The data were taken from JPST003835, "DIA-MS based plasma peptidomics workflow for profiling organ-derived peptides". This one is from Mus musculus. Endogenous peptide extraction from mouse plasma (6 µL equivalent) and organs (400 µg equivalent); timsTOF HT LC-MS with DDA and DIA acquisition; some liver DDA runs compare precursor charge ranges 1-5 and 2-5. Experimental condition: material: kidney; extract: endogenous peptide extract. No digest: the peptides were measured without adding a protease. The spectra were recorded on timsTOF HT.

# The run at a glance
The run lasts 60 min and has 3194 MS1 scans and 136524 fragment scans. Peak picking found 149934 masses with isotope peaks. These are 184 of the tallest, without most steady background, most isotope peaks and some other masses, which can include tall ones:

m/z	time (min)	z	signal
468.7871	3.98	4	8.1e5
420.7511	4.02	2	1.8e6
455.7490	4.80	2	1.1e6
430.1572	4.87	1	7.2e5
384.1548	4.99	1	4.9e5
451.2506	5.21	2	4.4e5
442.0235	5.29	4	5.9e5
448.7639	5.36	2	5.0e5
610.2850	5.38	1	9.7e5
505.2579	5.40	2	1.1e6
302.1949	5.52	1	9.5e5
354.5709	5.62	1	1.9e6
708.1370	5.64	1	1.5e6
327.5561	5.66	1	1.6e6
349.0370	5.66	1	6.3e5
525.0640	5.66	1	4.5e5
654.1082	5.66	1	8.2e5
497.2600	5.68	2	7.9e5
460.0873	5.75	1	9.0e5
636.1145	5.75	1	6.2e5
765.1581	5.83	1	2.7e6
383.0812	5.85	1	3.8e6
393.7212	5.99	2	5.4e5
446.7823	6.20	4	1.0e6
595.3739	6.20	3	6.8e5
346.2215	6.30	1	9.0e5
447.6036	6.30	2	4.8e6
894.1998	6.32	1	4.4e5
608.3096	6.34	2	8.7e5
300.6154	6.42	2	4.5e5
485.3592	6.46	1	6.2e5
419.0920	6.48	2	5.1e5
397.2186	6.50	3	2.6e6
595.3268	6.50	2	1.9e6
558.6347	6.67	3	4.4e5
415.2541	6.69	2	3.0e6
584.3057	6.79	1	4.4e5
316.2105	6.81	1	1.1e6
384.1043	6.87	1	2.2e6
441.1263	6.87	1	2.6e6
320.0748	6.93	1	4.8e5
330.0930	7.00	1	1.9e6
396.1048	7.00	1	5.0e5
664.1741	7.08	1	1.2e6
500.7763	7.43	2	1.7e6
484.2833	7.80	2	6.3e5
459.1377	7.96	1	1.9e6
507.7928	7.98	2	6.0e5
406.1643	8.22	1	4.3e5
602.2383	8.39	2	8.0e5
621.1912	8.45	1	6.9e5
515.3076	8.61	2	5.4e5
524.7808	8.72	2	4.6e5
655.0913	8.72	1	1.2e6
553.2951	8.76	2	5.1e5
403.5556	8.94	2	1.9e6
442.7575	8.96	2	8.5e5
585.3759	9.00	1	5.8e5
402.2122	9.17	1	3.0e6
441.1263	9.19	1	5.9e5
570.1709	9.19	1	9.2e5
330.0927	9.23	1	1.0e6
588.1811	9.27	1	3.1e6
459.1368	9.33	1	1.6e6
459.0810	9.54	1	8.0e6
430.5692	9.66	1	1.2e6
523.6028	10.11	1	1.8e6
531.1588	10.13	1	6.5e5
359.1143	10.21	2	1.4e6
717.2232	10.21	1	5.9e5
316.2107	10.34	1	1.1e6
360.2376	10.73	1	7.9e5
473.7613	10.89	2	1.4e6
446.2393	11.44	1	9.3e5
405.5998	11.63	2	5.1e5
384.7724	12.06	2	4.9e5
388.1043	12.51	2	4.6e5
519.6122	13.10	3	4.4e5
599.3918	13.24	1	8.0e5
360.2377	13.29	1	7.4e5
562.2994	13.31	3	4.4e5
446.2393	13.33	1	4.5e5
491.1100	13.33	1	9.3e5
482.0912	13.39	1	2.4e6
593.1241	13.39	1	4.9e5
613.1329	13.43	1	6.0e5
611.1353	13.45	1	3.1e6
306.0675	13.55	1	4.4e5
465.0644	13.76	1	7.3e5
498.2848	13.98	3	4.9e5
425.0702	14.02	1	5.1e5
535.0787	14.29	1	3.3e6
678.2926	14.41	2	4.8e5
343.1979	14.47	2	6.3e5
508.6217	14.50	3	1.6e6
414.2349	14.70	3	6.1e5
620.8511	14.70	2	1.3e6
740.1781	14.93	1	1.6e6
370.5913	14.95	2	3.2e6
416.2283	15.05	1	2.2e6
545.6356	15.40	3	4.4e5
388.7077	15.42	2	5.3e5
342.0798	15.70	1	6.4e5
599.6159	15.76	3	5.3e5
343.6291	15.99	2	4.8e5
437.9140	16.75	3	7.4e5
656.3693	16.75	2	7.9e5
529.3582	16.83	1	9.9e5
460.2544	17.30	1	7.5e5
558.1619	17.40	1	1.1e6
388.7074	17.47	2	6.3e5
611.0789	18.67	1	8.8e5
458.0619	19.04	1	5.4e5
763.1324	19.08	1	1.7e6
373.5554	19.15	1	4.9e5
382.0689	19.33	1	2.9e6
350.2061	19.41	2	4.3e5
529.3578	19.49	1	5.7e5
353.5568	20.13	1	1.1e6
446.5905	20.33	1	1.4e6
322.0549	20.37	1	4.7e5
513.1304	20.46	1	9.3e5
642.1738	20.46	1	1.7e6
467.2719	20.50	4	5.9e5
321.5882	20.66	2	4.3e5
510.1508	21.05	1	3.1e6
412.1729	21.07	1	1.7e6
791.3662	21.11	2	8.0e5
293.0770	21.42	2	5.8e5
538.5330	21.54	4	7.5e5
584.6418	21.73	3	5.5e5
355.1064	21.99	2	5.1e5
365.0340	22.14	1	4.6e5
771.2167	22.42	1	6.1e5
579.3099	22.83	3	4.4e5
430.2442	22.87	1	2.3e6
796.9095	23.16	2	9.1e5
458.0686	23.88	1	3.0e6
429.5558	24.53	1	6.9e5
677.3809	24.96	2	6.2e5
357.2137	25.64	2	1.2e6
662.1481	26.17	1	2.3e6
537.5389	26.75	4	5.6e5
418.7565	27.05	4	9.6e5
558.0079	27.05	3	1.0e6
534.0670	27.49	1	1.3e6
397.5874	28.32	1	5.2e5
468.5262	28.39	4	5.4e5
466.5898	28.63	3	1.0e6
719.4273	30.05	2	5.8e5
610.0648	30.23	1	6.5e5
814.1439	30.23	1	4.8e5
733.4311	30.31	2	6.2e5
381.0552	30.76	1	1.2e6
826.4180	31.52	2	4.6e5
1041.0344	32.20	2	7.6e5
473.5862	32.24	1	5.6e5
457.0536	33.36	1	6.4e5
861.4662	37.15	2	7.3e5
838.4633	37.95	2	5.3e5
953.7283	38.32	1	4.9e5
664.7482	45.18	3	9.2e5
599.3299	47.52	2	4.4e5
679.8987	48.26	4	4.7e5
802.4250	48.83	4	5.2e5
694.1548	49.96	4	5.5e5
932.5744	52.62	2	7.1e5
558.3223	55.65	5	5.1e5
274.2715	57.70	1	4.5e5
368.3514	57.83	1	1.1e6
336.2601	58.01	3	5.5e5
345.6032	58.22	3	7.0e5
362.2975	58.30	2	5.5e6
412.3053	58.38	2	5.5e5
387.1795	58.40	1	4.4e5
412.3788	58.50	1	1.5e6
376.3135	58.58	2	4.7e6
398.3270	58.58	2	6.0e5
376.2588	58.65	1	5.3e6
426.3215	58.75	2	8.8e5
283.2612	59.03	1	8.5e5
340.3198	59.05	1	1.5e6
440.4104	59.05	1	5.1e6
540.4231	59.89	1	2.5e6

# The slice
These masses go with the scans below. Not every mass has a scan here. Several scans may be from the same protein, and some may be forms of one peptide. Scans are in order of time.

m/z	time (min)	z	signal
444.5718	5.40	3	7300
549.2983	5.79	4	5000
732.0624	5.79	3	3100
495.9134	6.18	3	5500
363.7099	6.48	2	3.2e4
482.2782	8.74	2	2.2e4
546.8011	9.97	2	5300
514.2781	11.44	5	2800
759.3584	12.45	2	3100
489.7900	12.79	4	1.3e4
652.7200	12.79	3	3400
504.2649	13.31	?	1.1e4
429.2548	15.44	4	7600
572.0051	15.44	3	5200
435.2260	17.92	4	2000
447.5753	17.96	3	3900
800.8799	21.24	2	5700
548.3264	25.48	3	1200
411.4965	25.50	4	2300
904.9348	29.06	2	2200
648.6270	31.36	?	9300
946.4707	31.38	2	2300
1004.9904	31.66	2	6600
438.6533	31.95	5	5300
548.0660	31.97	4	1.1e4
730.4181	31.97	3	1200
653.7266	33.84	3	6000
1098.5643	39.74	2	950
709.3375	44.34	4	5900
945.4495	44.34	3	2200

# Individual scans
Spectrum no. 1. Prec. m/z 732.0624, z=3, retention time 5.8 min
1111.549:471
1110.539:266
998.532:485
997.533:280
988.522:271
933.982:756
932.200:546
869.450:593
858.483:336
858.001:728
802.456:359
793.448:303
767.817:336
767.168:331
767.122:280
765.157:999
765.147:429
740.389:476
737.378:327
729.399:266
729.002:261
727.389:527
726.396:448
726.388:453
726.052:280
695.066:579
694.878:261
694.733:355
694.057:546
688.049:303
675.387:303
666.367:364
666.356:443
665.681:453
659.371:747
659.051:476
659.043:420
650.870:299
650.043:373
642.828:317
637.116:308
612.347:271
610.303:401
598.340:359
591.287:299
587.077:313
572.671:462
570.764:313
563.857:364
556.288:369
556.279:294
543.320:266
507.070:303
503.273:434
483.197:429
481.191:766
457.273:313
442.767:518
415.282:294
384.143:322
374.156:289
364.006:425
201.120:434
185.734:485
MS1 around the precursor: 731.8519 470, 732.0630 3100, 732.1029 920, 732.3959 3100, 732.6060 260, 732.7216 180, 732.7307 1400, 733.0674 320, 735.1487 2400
Fragment matches:
* 384.14 = y3 +YSD
* 481.19 = y4 +P
* 737.38 = y6 +KK
* 1110.54 = y10
* 740.39 = y13²⁺ +IQK
* 997.53 = y17²⁺
* 201.12 = b2 +SI
* 729.40 = b13²⁺
* 793.45 = b14²⁺ +K
* 591.29 = y5-H2O
* 988.52 = y17-H2O²⁺
* 726.05 = parent-H2O³⁺
* 726.39 = parent-NH3³⁺
Peptide: SIKEKEIQKSQSAKKPYSD (90%)
Source protein: Glucosamine-6-phosphate deaminase 1 (Gnpda1, O88958)

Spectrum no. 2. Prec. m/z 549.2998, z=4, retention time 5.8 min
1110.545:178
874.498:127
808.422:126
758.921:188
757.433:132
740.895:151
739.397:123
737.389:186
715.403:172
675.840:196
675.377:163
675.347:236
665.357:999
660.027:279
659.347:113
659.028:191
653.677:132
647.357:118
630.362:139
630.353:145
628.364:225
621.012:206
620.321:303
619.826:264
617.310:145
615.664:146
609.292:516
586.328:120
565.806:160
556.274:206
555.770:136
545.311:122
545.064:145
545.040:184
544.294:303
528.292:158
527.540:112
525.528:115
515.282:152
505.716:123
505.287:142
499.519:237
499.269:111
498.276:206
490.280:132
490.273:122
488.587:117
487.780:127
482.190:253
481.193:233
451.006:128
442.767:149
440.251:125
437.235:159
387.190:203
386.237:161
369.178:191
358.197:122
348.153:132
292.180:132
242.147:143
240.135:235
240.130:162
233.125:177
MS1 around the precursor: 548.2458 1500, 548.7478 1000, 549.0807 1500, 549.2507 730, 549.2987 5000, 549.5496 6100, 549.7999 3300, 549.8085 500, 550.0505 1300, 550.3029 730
The same neutral mass as scan 1, in a different charge state and at about the same time. Recurring here: scan 1's y4, y6 and y10.
Fragment matches:
* 481.19 = y4
* 609.29 = y5 +K
* 737.39 = y6 +K
* 808.42 = y7 +A
* 1110.55 = y10 +SQS
* 555.77 = y10²⁺
* 619.83 = y11²⁺ +K
* 665.36 = y17³⁺
* 499.27 = y17⁴⁺
* 527.54 = y18⁴⁺ +I
* 715.40 = b6
* 358.20 = b6²⁺
* 586.33 = b10²⁺
* 675.35 = y12-NH3²⁺
* 440.25 = b4-H2O
* 545.04 = parent-NH3⁴⁺
* 348.15 = int. PYS
* 369.18 = int. EKE-H2O
* 387.19 = int. EKE
* 515.28 = int. KEKE
* 499.52 = y17⁴⁺ isotope
Peptide: SIKEKEIQKSQSAKKPYSD (99%)
Source protein: Glucosamine-6-phosphate deaminase 1 (Gnpda1, O88958)

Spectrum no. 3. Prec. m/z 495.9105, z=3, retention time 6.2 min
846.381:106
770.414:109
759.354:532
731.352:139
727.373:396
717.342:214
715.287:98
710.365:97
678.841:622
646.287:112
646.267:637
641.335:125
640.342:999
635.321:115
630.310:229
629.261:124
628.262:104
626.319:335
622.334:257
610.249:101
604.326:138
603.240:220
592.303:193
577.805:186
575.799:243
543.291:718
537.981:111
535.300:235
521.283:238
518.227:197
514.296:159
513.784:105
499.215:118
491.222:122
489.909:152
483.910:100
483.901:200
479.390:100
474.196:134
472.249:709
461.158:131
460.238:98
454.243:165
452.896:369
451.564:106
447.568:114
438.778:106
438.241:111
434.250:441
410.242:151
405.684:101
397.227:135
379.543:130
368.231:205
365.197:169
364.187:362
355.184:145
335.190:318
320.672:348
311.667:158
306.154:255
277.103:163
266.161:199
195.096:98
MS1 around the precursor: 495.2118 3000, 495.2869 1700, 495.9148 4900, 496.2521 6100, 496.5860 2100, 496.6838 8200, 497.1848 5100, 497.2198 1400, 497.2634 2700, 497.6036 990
Fragment matches:
* 335.19 = y3 +KTS
* 472.25 = y4 +H
* 543.29 = y5 +A
* 640.34 = y6 +P
* 320.67 = y6²⁺
* 727.37 = y7 +S
* 364.19 = y7²⁺
* 577.81 = y11²⁺
* 635.32 = y12²⁺ +D
* 678.84 = y13²⁺ +S
* 452.90 = y13³⁺
* 461.16 = b4
* 646.27 = b6 +KG
* 759.35 = b7 +I
* 846.38 = b8 +S
* 454.24 = y4-H2O
* 622.33 = y6-H2O
* 311.67 = y6-H2O²⁺
* 355.18 = y7-H2O²⁺
* 626.32 = y12-H2O²⁺
* 628.26 = b6-H2O
* 731.35 = a7
* 489.91 = parent-H2O³⁺
* 266.16 = int. HK
* 306.15 = int. PAH
* 434.25 = int. PAHK
* 535.30 = int. PAHKT
Peptide: [Acetyl]-SSDEKGISPAHKTS (99%)
Source protein: Oxysterol-binding protein-related protein 6 (Osbpl6, Q8BXR9)

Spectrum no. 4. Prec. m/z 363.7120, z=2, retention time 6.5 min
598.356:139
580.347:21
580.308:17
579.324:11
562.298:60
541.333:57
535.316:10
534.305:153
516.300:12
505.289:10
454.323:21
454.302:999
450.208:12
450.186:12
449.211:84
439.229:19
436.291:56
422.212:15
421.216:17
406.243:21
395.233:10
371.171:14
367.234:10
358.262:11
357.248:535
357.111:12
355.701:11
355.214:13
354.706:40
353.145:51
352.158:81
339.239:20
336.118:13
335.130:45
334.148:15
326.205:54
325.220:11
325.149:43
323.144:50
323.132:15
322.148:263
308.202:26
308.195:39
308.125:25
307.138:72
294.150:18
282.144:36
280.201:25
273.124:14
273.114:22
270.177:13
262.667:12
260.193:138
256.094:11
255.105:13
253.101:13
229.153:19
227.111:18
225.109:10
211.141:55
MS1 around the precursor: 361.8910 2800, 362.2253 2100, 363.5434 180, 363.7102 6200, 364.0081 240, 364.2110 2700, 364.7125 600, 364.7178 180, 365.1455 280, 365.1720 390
Fragment matches:
* 260.19 = y2 +LK
* 357.25 = y3 +P
* 454.30 = y4 +P
* 541.33 = y5 +S
* 598.36 = y6 +G
* 273.12 = b3 +QGS
* 580.31 = b6 +PPL
* 339.24 = y3-H2O
* 436.29 = y4-H2O
* 580.35 = y6-H2O
* 255.11 = b3-H2O
* 256.09 = b3-NH3
* 352.16 = b4-H2O
* 353.15 = b4-NH3
* 449.21 = b5-H2O
* 562.30 = b6-H2O
* 354.71 = parent-H2O²⁺
* 282.14 = int. SPP
* 308.20 = int. PPL
Peptide: QGSPPLK (90%)

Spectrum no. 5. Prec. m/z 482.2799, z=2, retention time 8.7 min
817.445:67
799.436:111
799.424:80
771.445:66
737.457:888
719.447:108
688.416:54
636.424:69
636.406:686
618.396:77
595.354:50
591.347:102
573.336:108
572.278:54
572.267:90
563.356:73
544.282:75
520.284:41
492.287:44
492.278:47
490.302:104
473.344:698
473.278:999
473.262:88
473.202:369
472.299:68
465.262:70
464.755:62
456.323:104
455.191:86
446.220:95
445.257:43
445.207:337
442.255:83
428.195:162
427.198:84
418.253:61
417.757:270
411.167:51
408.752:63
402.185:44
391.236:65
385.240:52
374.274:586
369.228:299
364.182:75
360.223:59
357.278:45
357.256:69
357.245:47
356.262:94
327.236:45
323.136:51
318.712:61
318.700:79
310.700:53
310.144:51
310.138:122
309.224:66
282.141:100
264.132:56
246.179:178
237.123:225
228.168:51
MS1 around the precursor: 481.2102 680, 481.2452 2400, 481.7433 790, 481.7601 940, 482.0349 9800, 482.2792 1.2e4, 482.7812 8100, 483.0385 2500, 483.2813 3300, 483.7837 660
Fragment matches:
* 246.18 = y2 +VK
* 374.27 = y3 +K
* 473.34 = y4 +V
* 636.41 = y5 +Y
* 318.71 = y5²⁺
* 737.46 = y6 +T
* 369.23 = y6²⁺
* 417.76 = y7²⁺ +P
* 817.45 = b7
* 228.17 = y2-H2O
* 356.26 = y3-H2O
* 357.25 = y3-NH3
* 456.32 = y4-NH3
* 719.45 = y6-H2O
* 360.22 = y6-H2O²⁺
* 408.75 = y7-H2O²⁺
* 310.14 = b3-H2O
* 473.20 = b4-H2O
* 572.27 = b5-H2O
* 799.44 = b7-H2O
* 473.28 = parent-H2O²⁺
* 327.24 = int. VKV
* 391.24 = int. YVK
* 490.30 = int. YVKV
* 492.28 = int. TYVK
Peptide: EPTYVKVK (99%)
Source protein: Cytochrome c oxidase subunit 1 (Mtco1, P00397)

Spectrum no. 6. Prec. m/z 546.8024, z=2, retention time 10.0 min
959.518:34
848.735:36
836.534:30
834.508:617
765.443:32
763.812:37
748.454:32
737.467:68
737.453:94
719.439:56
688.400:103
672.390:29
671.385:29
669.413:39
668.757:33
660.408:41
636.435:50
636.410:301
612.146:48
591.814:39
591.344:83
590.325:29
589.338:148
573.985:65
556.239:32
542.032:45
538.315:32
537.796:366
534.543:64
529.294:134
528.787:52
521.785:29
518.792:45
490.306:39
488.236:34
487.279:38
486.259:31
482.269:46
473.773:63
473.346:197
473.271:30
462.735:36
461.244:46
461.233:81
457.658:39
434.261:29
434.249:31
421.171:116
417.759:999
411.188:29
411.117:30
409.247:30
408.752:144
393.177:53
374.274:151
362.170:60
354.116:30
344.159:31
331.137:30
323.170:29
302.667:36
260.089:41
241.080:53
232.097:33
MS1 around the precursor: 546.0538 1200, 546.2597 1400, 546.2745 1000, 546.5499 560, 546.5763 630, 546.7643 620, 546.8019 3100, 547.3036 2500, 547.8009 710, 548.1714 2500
Compared with scan 5, the neutral mass is about 129.05 Da heavier. The peaks in common include that scan's y3, y4, y5, y6 and y7²⁺.
Fragment matches:
* 374.27 = y3 +KVK
* 473.35 = y4 +V
* 636.41 = y5 +Y
* 737.45 = y6 +T
* 834.51 = y7 +P
* 417.76 = y7²⁺
* 719.44 = y6-H2O
* 408.75 = y7-H2O²⁺
* 409.25 = y7-NH3²⁺
* 473.27 = y8-H2O²⁺
* 241.08 = b2-H2O
* 537.80 = parent-H2O²⁺
* 344.16 = int. PTY-H2O
* 362.17 = int. PTY
* 490.31 = int. YVKV
* 589.34 = int. PTYVK
* 688.40 = int. PTYVKV
Peptide: EEPTYVKVK (99%)
Source protein: Cytochrome c oxidase subunit 1 (Mtco1, P00397)

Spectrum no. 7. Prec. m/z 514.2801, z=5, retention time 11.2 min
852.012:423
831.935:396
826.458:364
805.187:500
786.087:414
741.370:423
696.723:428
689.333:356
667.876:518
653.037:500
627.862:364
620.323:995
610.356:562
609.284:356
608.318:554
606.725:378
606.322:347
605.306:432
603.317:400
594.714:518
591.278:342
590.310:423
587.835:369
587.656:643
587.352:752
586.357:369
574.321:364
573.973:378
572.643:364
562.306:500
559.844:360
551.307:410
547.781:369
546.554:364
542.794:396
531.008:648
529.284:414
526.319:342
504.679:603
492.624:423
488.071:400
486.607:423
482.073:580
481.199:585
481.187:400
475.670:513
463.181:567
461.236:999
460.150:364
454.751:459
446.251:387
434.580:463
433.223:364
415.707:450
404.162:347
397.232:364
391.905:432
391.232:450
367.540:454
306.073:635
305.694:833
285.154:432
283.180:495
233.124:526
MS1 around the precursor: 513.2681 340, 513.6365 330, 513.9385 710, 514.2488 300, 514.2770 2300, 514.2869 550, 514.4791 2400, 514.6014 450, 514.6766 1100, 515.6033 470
Fragment matches:
* 481.19 = y4
* 609.28 = y5 +K
* 461.24 = b4
* 574.32 = b5 +I
* 463.18 = y4-H2O
* 591.28 = y5-H2O
Peptide: PLYSIKEKEIQKSQSAKKPYSD (60%)
Source protein: Glucosamine-6-phosphate deaminase 1 (Gnpda1, O88958), if the peptide is right

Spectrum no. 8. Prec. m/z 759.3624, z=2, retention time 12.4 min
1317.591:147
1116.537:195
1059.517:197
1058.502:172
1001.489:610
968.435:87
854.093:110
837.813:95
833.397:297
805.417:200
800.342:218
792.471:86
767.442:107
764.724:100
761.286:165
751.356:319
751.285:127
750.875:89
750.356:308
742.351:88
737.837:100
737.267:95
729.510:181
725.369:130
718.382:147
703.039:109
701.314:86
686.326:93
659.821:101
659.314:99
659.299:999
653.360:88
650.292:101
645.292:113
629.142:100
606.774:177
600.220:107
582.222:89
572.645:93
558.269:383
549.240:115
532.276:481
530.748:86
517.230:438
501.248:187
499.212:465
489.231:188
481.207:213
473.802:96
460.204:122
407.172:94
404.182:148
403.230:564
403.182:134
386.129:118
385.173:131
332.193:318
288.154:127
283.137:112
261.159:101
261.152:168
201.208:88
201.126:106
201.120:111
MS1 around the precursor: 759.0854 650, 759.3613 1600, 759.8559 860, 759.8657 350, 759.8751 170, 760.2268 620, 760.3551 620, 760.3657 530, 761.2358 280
Fragment matches:
* 261.16 = y2 +KN
* 332.19 = y3 +A
* 403.23 = y4 +A
* 532.28 = y5 +E
* 718.38 = y7 +SV
* 833.40 = y8 +D
* 1001.49 = y10 +PA
* 501.25 = y10²⁺
* 1058.50 = y11 +G
* 558.27 = y12²⁺ +G
* 1317.59 = y14 +SD
* 659.30 = y14²⁺
* 201.13 = b2 +SL
* 288.15 = b3 +S
* 403.18 = b4 +D
* 460.20 = b5 +G
* 517.23 = b6 +G
* 800.34 = b9 +PAD
* 606.77 = y13-H2O²⁺
* 650.29 = y14-H2O²⁺
* 385.17 = b4-H2O
* 499.21 = b6-H2O
* 968.44 = b11-H2O
* 489.23 = a6
* 750.36 = parent-H2O²⁺
Peptide: SLSDGGPADSVEAAKN (99%)
Source protein: Nucleosome assembly protein 1-like 4 (Nap1l4, Q78ZA7)

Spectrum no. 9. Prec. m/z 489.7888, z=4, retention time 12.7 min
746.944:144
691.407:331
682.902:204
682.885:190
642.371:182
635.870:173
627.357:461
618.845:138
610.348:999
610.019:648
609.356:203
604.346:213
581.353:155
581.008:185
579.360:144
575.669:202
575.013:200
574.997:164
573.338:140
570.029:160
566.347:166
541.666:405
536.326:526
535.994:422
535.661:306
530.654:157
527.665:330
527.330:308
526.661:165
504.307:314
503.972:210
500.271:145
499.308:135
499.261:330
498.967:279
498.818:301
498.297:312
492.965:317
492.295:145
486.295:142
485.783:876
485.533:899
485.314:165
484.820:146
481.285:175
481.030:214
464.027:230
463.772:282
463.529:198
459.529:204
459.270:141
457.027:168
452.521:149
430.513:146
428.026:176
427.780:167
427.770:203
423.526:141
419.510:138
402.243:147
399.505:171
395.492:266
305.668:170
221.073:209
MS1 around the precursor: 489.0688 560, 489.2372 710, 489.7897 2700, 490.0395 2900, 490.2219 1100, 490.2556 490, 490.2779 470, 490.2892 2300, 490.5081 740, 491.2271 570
Fragment matches:
* 573.34 = y10²⁺
* 610.02 = y16³⁺
* 627.36 = b5
* 691.41 = b12²⁺
* 503.97 = b13³⁺ +K
* 541.67 = b14³⁺ +L
* 579.36 = b15³⁺ +I
* 305.67 = b5-NH3²⁺
* 618.85 = b11-NH3²⁺
* 682.89 = b12-NH3²⁺
* 746.94 = b13-NH3²⁺
* 485.53 = parent-NH3⁴⁺
* 499.26 = int. NRID
* 485.78 = parent-NH3⁴⁺ isotope
* 504.31 = b13³⁺ isotope
* 610.35 = y16³⁺ isotope
Peptide: KNRIDIANTRAKKLIDS (90%)
Source protein: Synaptosomal-associated protein 23 (Snap23, O09044)

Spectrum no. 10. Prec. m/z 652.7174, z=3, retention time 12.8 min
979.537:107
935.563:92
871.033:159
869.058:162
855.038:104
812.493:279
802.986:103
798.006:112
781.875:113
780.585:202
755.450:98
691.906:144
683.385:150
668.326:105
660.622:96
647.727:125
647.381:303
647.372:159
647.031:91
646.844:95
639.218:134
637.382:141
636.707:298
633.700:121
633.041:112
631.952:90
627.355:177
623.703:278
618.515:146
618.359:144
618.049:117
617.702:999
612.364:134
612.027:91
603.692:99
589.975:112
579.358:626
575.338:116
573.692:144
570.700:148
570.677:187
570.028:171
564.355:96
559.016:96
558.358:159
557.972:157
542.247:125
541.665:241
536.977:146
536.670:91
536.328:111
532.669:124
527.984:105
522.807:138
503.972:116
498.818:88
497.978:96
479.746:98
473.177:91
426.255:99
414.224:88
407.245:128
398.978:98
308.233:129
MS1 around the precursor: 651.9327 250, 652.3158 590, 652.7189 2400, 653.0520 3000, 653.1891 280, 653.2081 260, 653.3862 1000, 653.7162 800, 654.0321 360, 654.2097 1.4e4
The same neutral mass and time as scan 9, whose b5, b13³⁺, b14³⁺ and b15³⁺ are here too. So it is probably the same peptide, although on its own this scan gives no match.
Fragment matches: none made
Peptide: no confident match

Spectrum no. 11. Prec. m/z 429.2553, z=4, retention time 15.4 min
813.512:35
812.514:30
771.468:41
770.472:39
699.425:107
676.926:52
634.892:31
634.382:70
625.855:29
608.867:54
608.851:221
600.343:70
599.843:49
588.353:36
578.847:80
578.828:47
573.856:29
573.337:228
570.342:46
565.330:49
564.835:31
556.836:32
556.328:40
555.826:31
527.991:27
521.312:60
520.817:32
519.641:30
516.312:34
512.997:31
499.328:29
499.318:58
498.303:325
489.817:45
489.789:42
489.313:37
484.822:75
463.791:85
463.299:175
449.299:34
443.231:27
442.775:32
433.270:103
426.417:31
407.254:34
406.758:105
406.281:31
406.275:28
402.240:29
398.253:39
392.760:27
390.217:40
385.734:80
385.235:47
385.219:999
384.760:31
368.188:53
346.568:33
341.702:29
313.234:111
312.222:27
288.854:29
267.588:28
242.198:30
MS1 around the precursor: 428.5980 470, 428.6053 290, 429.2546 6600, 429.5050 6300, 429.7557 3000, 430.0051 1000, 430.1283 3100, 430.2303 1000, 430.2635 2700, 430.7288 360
Compared with scan 9, the neutral mass is about 242.13 Da lighter. Shared peaks include scan 9's y10²⁺. Moved by the same mass, divided by the ion's charge: that scan's b5 to 385.22 (b3 here), b12²⁺ to 570.34 (b10²⁺ here).
Fragment matches:
* 516.31 = y9²⁺
* 573.34 = y10²⁺ +N
* 608.85 = y11²⁺ +A
* 385.22 = b3 +RID
* 498.30 = b4 +I
* 570.34 = b10²⁺
* 634.38 = b11²⁺ +K
* 599.84 = y11-H2O²⁺
* 600.34 = y11-NH3²⁺
* 368.19 = b3-NH3
* 242.20 = a2
Peptide: RIDIANTRAKKLIDS (90%)
Source protein: Synaptosomal-associated protein 23 (Snap23, O09044)

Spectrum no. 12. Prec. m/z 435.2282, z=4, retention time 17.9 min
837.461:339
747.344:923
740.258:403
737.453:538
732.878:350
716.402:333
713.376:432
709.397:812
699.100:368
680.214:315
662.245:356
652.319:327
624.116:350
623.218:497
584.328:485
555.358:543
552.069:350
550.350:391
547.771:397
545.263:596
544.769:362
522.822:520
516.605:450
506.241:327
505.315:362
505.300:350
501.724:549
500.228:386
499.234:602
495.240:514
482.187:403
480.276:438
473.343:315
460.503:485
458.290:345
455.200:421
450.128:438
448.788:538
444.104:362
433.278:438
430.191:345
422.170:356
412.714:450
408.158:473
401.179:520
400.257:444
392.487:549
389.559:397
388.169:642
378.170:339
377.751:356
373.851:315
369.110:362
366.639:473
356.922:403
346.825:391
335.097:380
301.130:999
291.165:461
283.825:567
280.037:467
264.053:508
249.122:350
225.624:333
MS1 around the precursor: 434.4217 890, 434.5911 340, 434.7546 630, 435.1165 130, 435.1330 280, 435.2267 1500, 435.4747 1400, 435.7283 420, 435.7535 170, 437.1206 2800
Fragment matches:
* 473.34 = y4
* 737.45 = y6 +TY
* 499.23 = b4
* 388.17 = b6²⁺ +FE
Peptide: PYHTFEEPTYVKVK (90%)
Source protein: Cytochrome c oxidase subunit 1 (Mtco1, P00397)

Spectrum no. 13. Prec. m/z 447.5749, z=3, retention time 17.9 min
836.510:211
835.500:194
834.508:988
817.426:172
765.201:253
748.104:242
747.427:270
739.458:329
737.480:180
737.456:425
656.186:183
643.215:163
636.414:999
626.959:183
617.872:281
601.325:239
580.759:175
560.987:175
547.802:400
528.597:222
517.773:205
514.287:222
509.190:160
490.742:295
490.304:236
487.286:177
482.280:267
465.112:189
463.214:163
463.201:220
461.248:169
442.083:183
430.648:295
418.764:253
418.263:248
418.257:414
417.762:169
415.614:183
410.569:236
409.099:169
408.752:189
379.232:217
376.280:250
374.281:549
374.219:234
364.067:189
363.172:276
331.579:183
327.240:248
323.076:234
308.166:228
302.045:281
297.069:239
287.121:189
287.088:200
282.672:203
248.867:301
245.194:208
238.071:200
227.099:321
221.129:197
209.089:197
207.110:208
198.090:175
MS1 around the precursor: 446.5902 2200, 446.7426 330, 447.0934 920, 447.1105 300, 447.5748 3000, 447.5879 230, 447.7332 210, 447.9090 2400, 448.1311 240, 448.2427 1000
Against scan 6, the neutral mass is about 248.11 Da heavier. Recurring here: that scan's y3, y5, y6, y7 and y7²⁺.
Fragment matches:
* 374.28 = y3 +KVK
* 636.41 = y5 +YV
* 737.46 = y6 +T
* 834.51 = y7 +P
* 417.76 = y7²⁺
* 482.28 = y8²⁺ +E
* 408.75 = y7-H2O²⁺
* 221.13 = a2
* 327.24 = int. VKV
* 490.30 = int. YVKV
Peptide: TFEEPTYVKVK (99%)
Source protein: Cytochrome c oxidase subunit 1 (Mtco1, P00397)

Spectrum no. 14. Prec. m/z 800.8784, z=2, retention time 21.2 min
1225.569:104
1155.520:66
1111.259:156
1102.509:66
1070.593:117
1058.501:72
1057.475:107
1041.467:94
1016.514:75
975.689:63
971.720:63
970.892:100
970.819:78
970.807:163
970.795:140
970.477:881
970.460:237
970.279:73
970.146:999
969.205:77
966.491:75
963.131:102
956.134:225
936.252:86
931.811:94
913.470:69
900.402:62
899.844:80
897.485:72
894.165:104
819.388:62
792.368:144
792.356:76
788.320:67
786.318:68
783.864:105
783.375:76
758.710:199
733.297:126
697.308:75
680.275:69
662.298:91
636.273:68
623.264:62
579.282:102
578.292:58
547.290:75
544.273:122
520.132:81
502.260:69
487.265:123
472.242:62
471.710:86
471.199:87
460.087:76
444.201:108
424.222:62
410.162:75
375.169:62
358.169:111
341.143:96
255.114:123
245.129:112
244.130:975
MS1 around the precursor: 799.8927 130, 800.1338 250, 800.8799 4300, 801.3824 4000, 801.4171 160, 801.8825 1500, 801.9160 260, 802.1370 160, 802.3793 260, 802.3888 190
Fragment matches:
* 244.13 = y2 +PQ
* 358.17 = y3 +N
* 544.27 = y5 +VS
* 786.32 = b7
* 1057.48 = b10 +TAV
* 341.14 = y3-NH3
* 1225.57 = b12-H2O
* 792.37 = parent-NH3²⁺
Peptide: SPYSYSTTAVVSNPQ (90%)
Source protein: Transthyretin (Ttr, P07309)

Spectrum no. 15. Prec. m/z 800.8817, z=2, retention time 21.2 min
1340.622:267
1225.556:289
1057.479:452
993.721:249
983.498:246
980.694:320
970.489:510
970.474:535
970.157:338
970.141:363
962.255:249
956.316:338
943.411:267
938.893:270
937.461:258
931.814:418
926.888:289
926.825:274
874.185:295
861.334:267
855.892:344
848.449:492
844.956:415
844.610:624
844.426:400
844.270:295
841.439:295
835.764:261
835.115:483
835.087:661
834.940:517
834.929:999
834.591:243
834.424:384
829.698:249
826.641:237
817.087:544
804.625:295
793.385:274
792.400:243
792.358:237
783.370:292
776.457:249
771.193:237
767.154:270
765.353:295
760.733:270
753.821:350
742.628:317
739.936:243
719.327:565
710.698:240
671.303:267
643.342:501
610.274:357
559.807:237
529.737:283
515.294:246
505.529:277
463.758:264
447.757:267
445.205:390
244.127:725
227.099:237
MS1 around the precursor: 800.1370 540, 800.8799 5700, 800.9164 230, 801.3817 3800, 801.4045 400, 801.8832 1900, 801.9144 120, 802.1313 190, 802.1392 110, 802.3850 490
Fragment matches:
* 244.13 = y2 +PQ
* 445.21 = y4 +SN
* 643.34 = y6 +VV
* 1057.48 = b10
* 227.10 = y2-NH3
* 1225.56 = b12-H2O
* 1340.62 = b13-NH3
* 792.36 = parent-NH3²⁺
Peptide: SPYSYSTTAVVSNPQ (90%)
Source protein: Transthyretin (Ttr, P07309)

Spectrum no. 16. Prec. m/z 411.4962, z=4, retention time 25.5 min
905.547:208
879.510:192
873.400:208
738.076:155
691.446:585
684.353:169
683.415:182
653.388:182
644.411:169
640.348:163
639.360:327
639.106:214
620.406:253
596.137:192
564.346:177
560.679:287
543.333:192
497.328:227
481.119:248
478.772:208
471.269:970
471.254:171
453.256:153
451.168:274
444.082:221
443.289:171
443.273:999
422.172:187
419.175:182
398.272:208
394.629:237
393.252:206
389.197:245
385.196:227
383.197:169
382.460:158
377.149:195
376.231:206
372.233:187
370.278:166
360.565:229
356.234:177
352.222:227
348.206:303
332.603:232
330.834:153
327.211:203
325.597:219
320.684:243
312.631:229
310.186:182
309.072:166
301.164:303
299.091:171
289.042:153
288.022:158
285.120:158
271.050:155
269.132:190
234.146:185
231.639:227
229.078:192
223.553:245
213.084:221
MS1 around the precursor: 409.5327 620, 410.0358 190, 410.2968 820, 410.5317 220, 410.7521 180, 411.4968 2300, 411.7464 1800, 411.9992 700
Fragment matches:
* 393.25 = y3 +VFK
* 620.41 = y5 +VK
* 691.45 = y6 +A
* 905.55 = y8 +DV
* 327.21 = b3 +AVR
* 471.27 = b5 +GS
* 639.36 = b7 +PA
* 310.19 = b3-NH3
* 453.26 = b5-H2O
* 443.27 = a5
* 301.16 = int. RGS
Peptide: AVRGSPAVDVAVKVFK (90%)
Source protein: Transthyretin (Ttr, P07309)

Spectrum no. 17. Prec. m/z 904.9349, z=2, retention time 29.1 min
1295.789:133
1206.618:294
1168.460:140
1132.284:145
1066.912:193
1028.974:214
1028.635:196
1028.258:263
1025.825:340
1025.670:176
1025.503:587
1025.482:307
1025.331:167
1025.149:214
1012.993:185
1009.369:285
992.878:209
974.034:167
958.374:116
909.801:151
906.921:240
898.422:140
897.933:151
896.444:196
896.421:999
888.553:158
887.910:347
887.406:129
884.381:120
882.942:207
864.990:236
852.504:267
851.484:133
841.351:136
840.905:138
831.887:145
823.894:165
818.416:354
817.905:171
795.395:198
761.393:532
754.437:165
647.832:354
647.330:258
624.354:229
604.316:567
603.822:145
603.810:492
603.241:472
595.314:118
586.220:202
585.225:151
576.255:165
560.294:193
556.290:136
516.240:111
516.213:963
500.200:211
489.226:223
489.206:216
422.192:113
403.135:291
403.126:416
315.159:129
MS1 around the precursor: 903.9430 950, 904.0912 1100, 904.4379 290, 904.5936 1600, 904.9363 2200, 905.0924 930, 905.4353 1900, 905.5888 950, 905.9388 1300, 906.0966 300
Fragment matches:
* 624.35 = y5
* 851.48 = y7 +VQ
* 1206.62 = y10 +PEE
* 603.81 = y10²⁺
* 647.33 = y11²⁺ +S
* 818.42 = y14²⁺ +DNL
* 403.13 = b3 +[Acetyl]-MDN
* 516.21 = b4 +L
* 603.24 = b5 +S
* 958.37 = b8 +PEE
* 831.89 = b14²⁺
* 585.23 = b5-H2O
* 586.22 = b5-NH3
* 1168.46 = b10-NH3
* 896.42 = parent-NH3²⁺
* 604.32 = y10²⁺ isotope
* 647.83 = y11²⁺ isotope
Peptide: [Acetyl]-MDNLSPEEVQLRAHQ (99%)
Source protein: Synaptosomal-associated protein 23 (Snap23, O09044)

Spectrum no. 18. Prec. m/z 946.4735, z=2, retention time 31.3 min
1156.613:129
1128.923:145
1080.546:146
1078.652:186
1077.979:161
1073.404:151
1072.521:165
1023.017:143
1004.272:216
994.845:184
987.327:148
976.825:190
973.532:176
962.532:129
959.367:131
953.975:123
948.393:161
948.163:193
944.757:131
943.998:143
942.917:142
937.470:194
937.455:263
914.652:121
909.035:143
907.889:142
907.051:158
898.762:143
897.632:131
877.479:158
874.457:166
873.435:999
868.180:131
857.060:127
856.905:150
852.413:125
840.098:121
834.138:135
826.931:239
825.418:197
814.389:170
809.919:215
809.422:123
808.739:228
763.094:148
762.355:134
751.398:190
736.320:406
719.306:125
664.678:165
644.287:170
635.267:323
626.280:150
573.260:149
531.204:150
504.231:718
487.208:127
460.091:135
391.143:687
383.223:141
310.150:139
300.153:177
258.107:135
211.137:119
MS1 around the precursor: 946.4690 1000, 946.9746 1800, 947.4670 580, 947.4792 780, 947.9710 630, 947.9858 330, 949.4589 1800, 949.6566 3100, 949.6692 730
Fragment matches:
* 391.14 = y3 +DEQ
* 504.23 = y4 +L
* 635.27 = y5 +M
* 736.32 = y6 +T
* 825.42 = y15²⁺
* 573.26 = b5
* 644.29 = b6 +A
* 814.39 = b8 +GI
* 1156.61 = b11 +KTI
* 751.40 = b14²⁺ +TML
* 873.44 = b16²⁺ +DE
* 258.11 = y2-H2O
* 487.21 = y4-NH3
* 719.31 = y6-NH3
* 626.28 = b6-H2O
* 937.47 = parent-H2O²⁺
Peptide: IESQDAGIKTITMLDEQ (99%)
Source protein: Synaptosomal-associated protein 23 (Snap23, O09044)

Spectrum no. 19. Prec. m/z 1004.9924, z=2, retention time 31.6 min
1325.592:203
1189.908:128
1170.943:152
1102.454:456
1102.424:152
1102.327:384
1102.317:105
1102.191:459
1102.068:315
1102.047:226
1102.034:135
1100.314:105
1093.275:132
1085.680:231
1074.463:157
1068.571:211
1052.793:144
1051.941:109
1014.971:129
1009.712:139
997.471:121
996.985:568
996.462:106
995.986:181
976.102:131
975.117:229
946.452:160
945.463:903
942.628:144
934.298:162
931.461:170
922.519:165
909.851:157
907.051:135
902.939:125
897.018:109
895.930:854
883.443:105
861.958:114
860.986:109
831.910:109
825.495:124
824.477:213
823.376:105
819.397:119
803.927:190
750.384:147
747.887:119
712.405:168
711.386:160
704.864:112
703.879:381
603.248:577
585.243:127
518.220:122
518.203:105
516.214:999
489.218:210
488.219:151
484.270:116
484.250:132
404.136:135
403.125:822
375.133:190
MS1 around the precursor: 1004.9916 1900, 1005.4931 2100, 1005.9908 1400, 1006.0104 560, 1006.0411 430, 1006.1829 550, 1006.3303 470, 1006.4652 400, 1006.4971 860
Relative to scan 17, this peptide measures about 200.12 Da heavier. Shared peaks include that scan's b3, b4 and b5. Moved by the same mass, divided by the ion's charge: that scan's y5 to 824.48 (y7 here), y10²⁺ to 703.88 (y12²⁺ here).
Fragment matches:
* 484.25 = y4
* 711.39 = y6 +RA
* 824.48 = y7 +L
* 703.88 = y12²⁺
* 803.93 = y14²⁺ +LS
* 403.13 = b3 +[Acetyl]-MDN
* 516.21 = b4 +L
* 603.25 = b5 +S
* 831.91 = b14²⁺
* 895.93 = b15²⁺ +Q
* 945.46 = b16²⁺ +V
* 585.24 = b5-H2O
* 823.38 = b14-NH3²⁺
* 375.13 = a3
* 488.22 = a4
* 995.99 = parent-H2O²⁺
* 996.46 = parent-NH3²⁺
Peptide: [Acetyl]-MDNLSPEEVQLRAHQVT (99%)
Source protein: Synaptosomal-associated protein 23 (Snap23, O09044)

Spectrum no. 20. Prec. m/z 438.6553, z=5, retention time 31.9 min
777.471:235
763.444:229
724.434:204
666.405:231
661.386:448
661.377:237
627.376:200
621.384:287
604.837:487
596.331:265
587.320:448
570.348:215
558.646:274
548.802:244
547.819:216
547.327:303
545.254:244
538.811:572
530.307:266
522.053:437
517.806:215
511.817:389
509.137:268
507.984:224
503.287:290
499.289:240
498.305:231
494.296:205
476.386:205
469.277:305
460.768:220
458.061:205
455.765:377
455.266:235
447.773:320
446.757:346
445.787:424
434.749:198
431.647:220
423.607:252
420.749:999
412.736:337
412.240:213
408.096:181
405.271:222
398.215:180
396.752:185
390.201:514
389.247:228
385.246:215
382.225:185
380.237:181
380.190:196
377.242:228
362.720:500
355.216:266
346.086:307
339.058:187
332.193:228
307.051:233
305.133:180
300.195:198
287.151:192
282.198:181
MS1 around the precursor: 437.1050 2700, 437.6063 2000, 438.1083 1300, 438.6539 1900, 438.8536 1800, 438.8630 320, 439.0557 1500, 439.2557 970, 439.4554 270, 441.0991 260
Fragment matches:
* 390.20 = y3 +EKN
* 503.29 = y4 +L
* 455.27 = y7²⁺ +IRH
* 511.82 = y8²⁺ +L
* 547.33 = y9²⁺ +A
* 604.84 = y10²⁺ +D
* 661.39 = y11²⁺ +L
* 498.31 = b5
* 434.75 = b8²⁺ +QEL
* 548.80 = b10²⁺ +LD
* 446.76 = y7-NH3²⁺
* 538.81 = y9-NH3²⁺
* 596.33 = y10-NH3²⁺
* 499.29 = int. KQEL
* 724.43 = int. PKKQEL
Peptide: SGPKKQELLDALIRHLEKN (90%)
Source protein: X-ray repair cross-complementing protein 6 (Xrcc6, P23475)

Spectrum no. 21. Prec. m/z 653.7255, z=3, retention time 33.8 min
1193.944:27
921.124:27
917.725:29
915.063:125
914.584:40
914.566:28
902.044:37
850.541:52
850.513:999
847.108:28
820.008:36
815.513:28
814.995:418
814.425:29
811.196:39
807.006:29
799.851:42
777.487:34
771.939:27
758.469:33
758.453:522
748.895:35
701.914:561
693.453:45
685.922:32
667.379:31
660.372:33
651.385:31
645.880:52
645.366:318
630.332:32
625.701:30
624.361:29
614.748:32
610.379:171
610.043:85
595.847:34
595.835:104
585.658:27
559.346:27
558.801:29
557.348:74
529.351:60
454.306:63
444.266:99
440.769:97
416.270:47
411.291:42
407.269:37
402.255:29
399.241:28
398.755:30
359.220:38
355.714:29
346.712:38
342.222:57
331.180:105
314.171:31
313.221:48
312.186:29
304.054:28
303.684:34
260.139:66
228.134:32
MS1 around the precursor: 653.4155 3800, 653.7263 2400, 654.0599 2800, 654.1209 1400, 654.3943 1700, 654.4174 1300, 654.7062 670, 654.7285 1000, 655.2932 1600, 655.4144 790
Fragment matches:
* 595.84 = y11²⁺
* 645.37 = y12²⁺ +V
* 701.91 = y13²⁺ +L
* 758.45 = y14²⁺ +I
* 815.00 = y15²⁺ +L
* 850.51 = y16²⁺ +A
* 914.57 = y17²⁺ +K
* 610.04 = y17³⁺
* 260.14 = b2 +MK
* 331.18 = b3 +A
* 444.27 = b4 +L
* 557.35 = b5 +I
* 312.19 = y3-H2O
* 416.27 = a4
* 529.35 = a5
* 313.22 = int. KAL
* 610.38 = y17³⁺ isotope
Peptide: MKALILVGGYGTRLRPLT (90%)
Source protein: Mannose-1-phosphate guanylyltransferase catalytic subunit beta (Gmppb, Q8BTZ7)

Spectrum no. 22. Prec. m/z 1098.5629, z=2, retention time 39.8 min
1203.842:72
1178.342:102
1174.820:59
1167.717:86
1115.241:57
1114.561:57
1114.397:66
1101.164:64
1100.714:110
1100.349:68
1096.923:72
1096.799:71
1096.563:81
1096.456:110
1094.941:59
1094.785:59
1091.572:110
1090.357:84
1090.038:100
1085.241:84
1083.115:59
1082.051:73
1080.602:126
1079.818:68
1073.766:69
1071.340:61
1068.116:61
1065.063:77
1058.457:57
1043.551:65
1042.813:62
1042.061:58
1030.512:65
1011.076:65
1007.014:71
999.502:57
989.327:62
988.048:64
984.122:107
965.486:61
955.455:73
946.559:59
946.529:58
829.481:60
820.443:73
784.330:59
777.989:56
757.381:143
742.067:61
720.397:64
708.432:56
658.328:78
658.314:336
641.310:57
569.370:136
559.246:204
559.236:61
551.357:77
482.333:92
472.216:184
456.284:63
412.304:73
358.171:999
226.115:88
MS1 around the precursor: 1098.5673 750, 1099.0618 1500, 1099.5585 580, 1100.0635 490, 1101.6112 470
Fragment matches:
* 358.17 = y3 +PQN
* 472.22 = y4 +N
* 559.25 = y5 +S
* 658.31 = y6 +V
* 757.38 = y7 +V
* 1030.51 = y10 +TTA
* 482.33 = b5
* 569.37 = b6 +S
* 829.48 = b8 +PY
* 551.36 = b6-H2O
* 1090.04 = parent-NH3²⁺
Peptide: IAALLSPYSYSTTAVVSNPQN (90%)
Source protein: Transthyretin (Ttr, P07309)

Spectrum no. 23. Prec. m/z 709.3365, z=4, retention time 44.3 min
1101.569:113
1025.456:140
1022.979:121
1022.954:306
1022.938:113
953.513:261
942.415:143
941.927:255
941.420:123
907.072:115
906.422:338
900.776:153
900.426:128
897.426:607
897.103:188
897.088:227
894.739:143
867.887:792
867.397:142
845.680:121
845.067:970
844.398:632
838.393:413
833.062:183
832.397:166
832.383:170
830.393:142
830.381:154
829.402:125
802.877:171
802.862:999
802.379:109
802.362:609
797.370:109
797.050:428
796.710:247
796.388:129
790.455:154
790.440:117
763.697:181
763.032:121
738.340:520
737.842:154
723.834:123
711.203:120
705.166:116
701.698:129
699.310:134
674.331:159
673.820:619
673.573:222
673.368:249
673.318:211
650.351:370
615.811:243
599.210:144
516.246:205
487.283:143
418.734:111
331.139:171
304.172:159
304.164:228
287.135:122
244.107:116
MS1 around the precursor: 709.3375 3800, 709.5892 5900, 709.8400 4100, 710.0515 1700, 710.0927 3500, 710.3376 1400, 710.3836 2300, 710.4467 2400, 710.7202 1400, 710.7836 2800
Fragment matches:
* 304.16 = y2 +WV
* 790.44 = y7
* 953.51 = y8 +Y
* 802.86 = y13²⁺
* 615.81 = b11²⁺
* 673.32 = b12²⁺ +D
* 737.84 = b13²⁺ +E
* 802.36 = b14²⁺ +E
* 867.89 = b15²⁺ +M
* 941.42 = b16²⁺ +F
* 1022.95 = b17²⁺ +Y
* 796.39 = b20³⁺ +KLT
* 844.40 = b22³⁺ +SG
* 906.42 = b23³⁺ +W
* 331.14 = int. SGW
* 941.93 = b16²⁺ isotope
Peptide: STRAKDQNESLDEEMFYKLTSGWV (90%)
Source protein: Fermitin family homolog 2 (Fermt2, Q8CIB5)

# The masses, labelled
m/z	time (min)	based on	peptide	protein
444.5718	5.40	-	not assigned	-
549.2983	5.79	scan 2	SIKEKEIQKSQSAKKPYSD	Gnpda1
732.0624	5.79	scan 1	SIKEKEIQKSQSAKKPYSD	Gnpda1
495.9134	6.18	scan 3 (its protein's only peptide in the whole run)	[Acetyl]-SSDEKGISPAHKTS	Osbpl6 (rests on one peptide)
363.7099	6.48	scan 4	QGSPPLK	-
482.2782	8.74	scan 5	EPTYVKVK	Mtco1
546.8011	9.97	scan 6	EEPTYVKVK	Mtco1
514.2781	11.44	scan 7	PLYSIKEKEIQKSQSAKKPYSD (uncertain)	Gnpda1, if the peptide is right
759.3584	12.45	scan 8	SLSDGGPADSVEAAKN	Nap1l4
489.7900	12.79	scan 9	KNRIDIANTRAKKLIDS	Snap23
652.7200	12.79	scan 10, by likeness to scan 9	KNRIDIANTRAKKLIDS	Snap23
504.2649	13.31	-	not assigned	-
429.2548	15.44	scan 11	RIDIANTRAKKLIDS	Snap23
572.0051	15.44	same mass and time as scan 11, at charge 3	RIDIANTRAKKLIDS	Snap23
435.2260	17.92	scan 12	PYHTFEEPTYVKVK	Mtco1
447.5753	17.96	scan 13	TFEEPTYVKVK	Mtco1
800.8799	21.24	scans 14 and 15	SPYSYSTTAVVSNPQ	Ttr
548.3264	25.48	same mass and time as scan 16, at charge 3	AVRGSPAVDVAVKVFK	Ttr
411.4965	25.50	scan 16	AVRGSPAVDVAVKVFK	Ttr
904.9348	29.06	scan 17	[Acetyl]-MDNLSPEEVQLRAHQ	Snap23
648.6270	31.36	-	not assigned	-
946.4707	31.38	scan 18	IESQDAGIKTITMLDEQ	Snap23
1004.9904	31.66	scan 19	[Acetyl]-MDNLSPEEVQLRAHQVT	Snap23
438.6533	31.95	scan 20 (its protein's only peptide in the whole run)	SGPKKQELLDALIRHLEKN	Xrcc6 (rests on one peptide)
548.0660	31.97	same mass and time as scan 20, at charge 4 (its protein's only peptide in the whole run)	SGPKKQELLDALIRHLEKN	Xrcc6 (rests on one peptide)
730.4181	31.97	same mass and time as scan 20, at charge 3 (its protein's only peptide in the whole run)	SGPKKQELLDALIRHLEKN	Xrcc6 (rests on one peptide)
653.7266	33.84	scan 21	MKALILVGGYGTRLRPLT	Gmppb
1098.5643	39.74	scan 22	IAALLSPYSYSTTAVVSNPQN	Ttr
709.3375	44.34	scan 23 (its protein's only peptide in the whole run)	STRAKDQNESLDEEMFYKLTSGWV	Fermt2 (rests on one peptide)
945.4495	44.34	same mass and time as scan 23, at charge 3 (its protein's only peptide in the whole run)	STRAKDQNESLDEEMFYKLTSGWV	Fermt2 (rests on one peptide)

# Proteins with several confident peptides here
- Scans 5, 6, 12 and 13: 4 peptides of Cytochrome c oxidase subunit 1 (Mtco1, P00397). These scans cover residues 501-514 of its 514 residues.
- Scans 9, 11, 17, 18 and 19: 5 peptides of Synaptosomal-associated protein 23 (Snap23, O09044). These scans cover residues 1-17, 32-48 and 194-210 of its 210 residues.
- Scans 14, 15, 16 and 22: 3 peptides of Transthyretin (Ttr, P07309). These scans cover residues 39-54 and 127-147 of its 147 residues.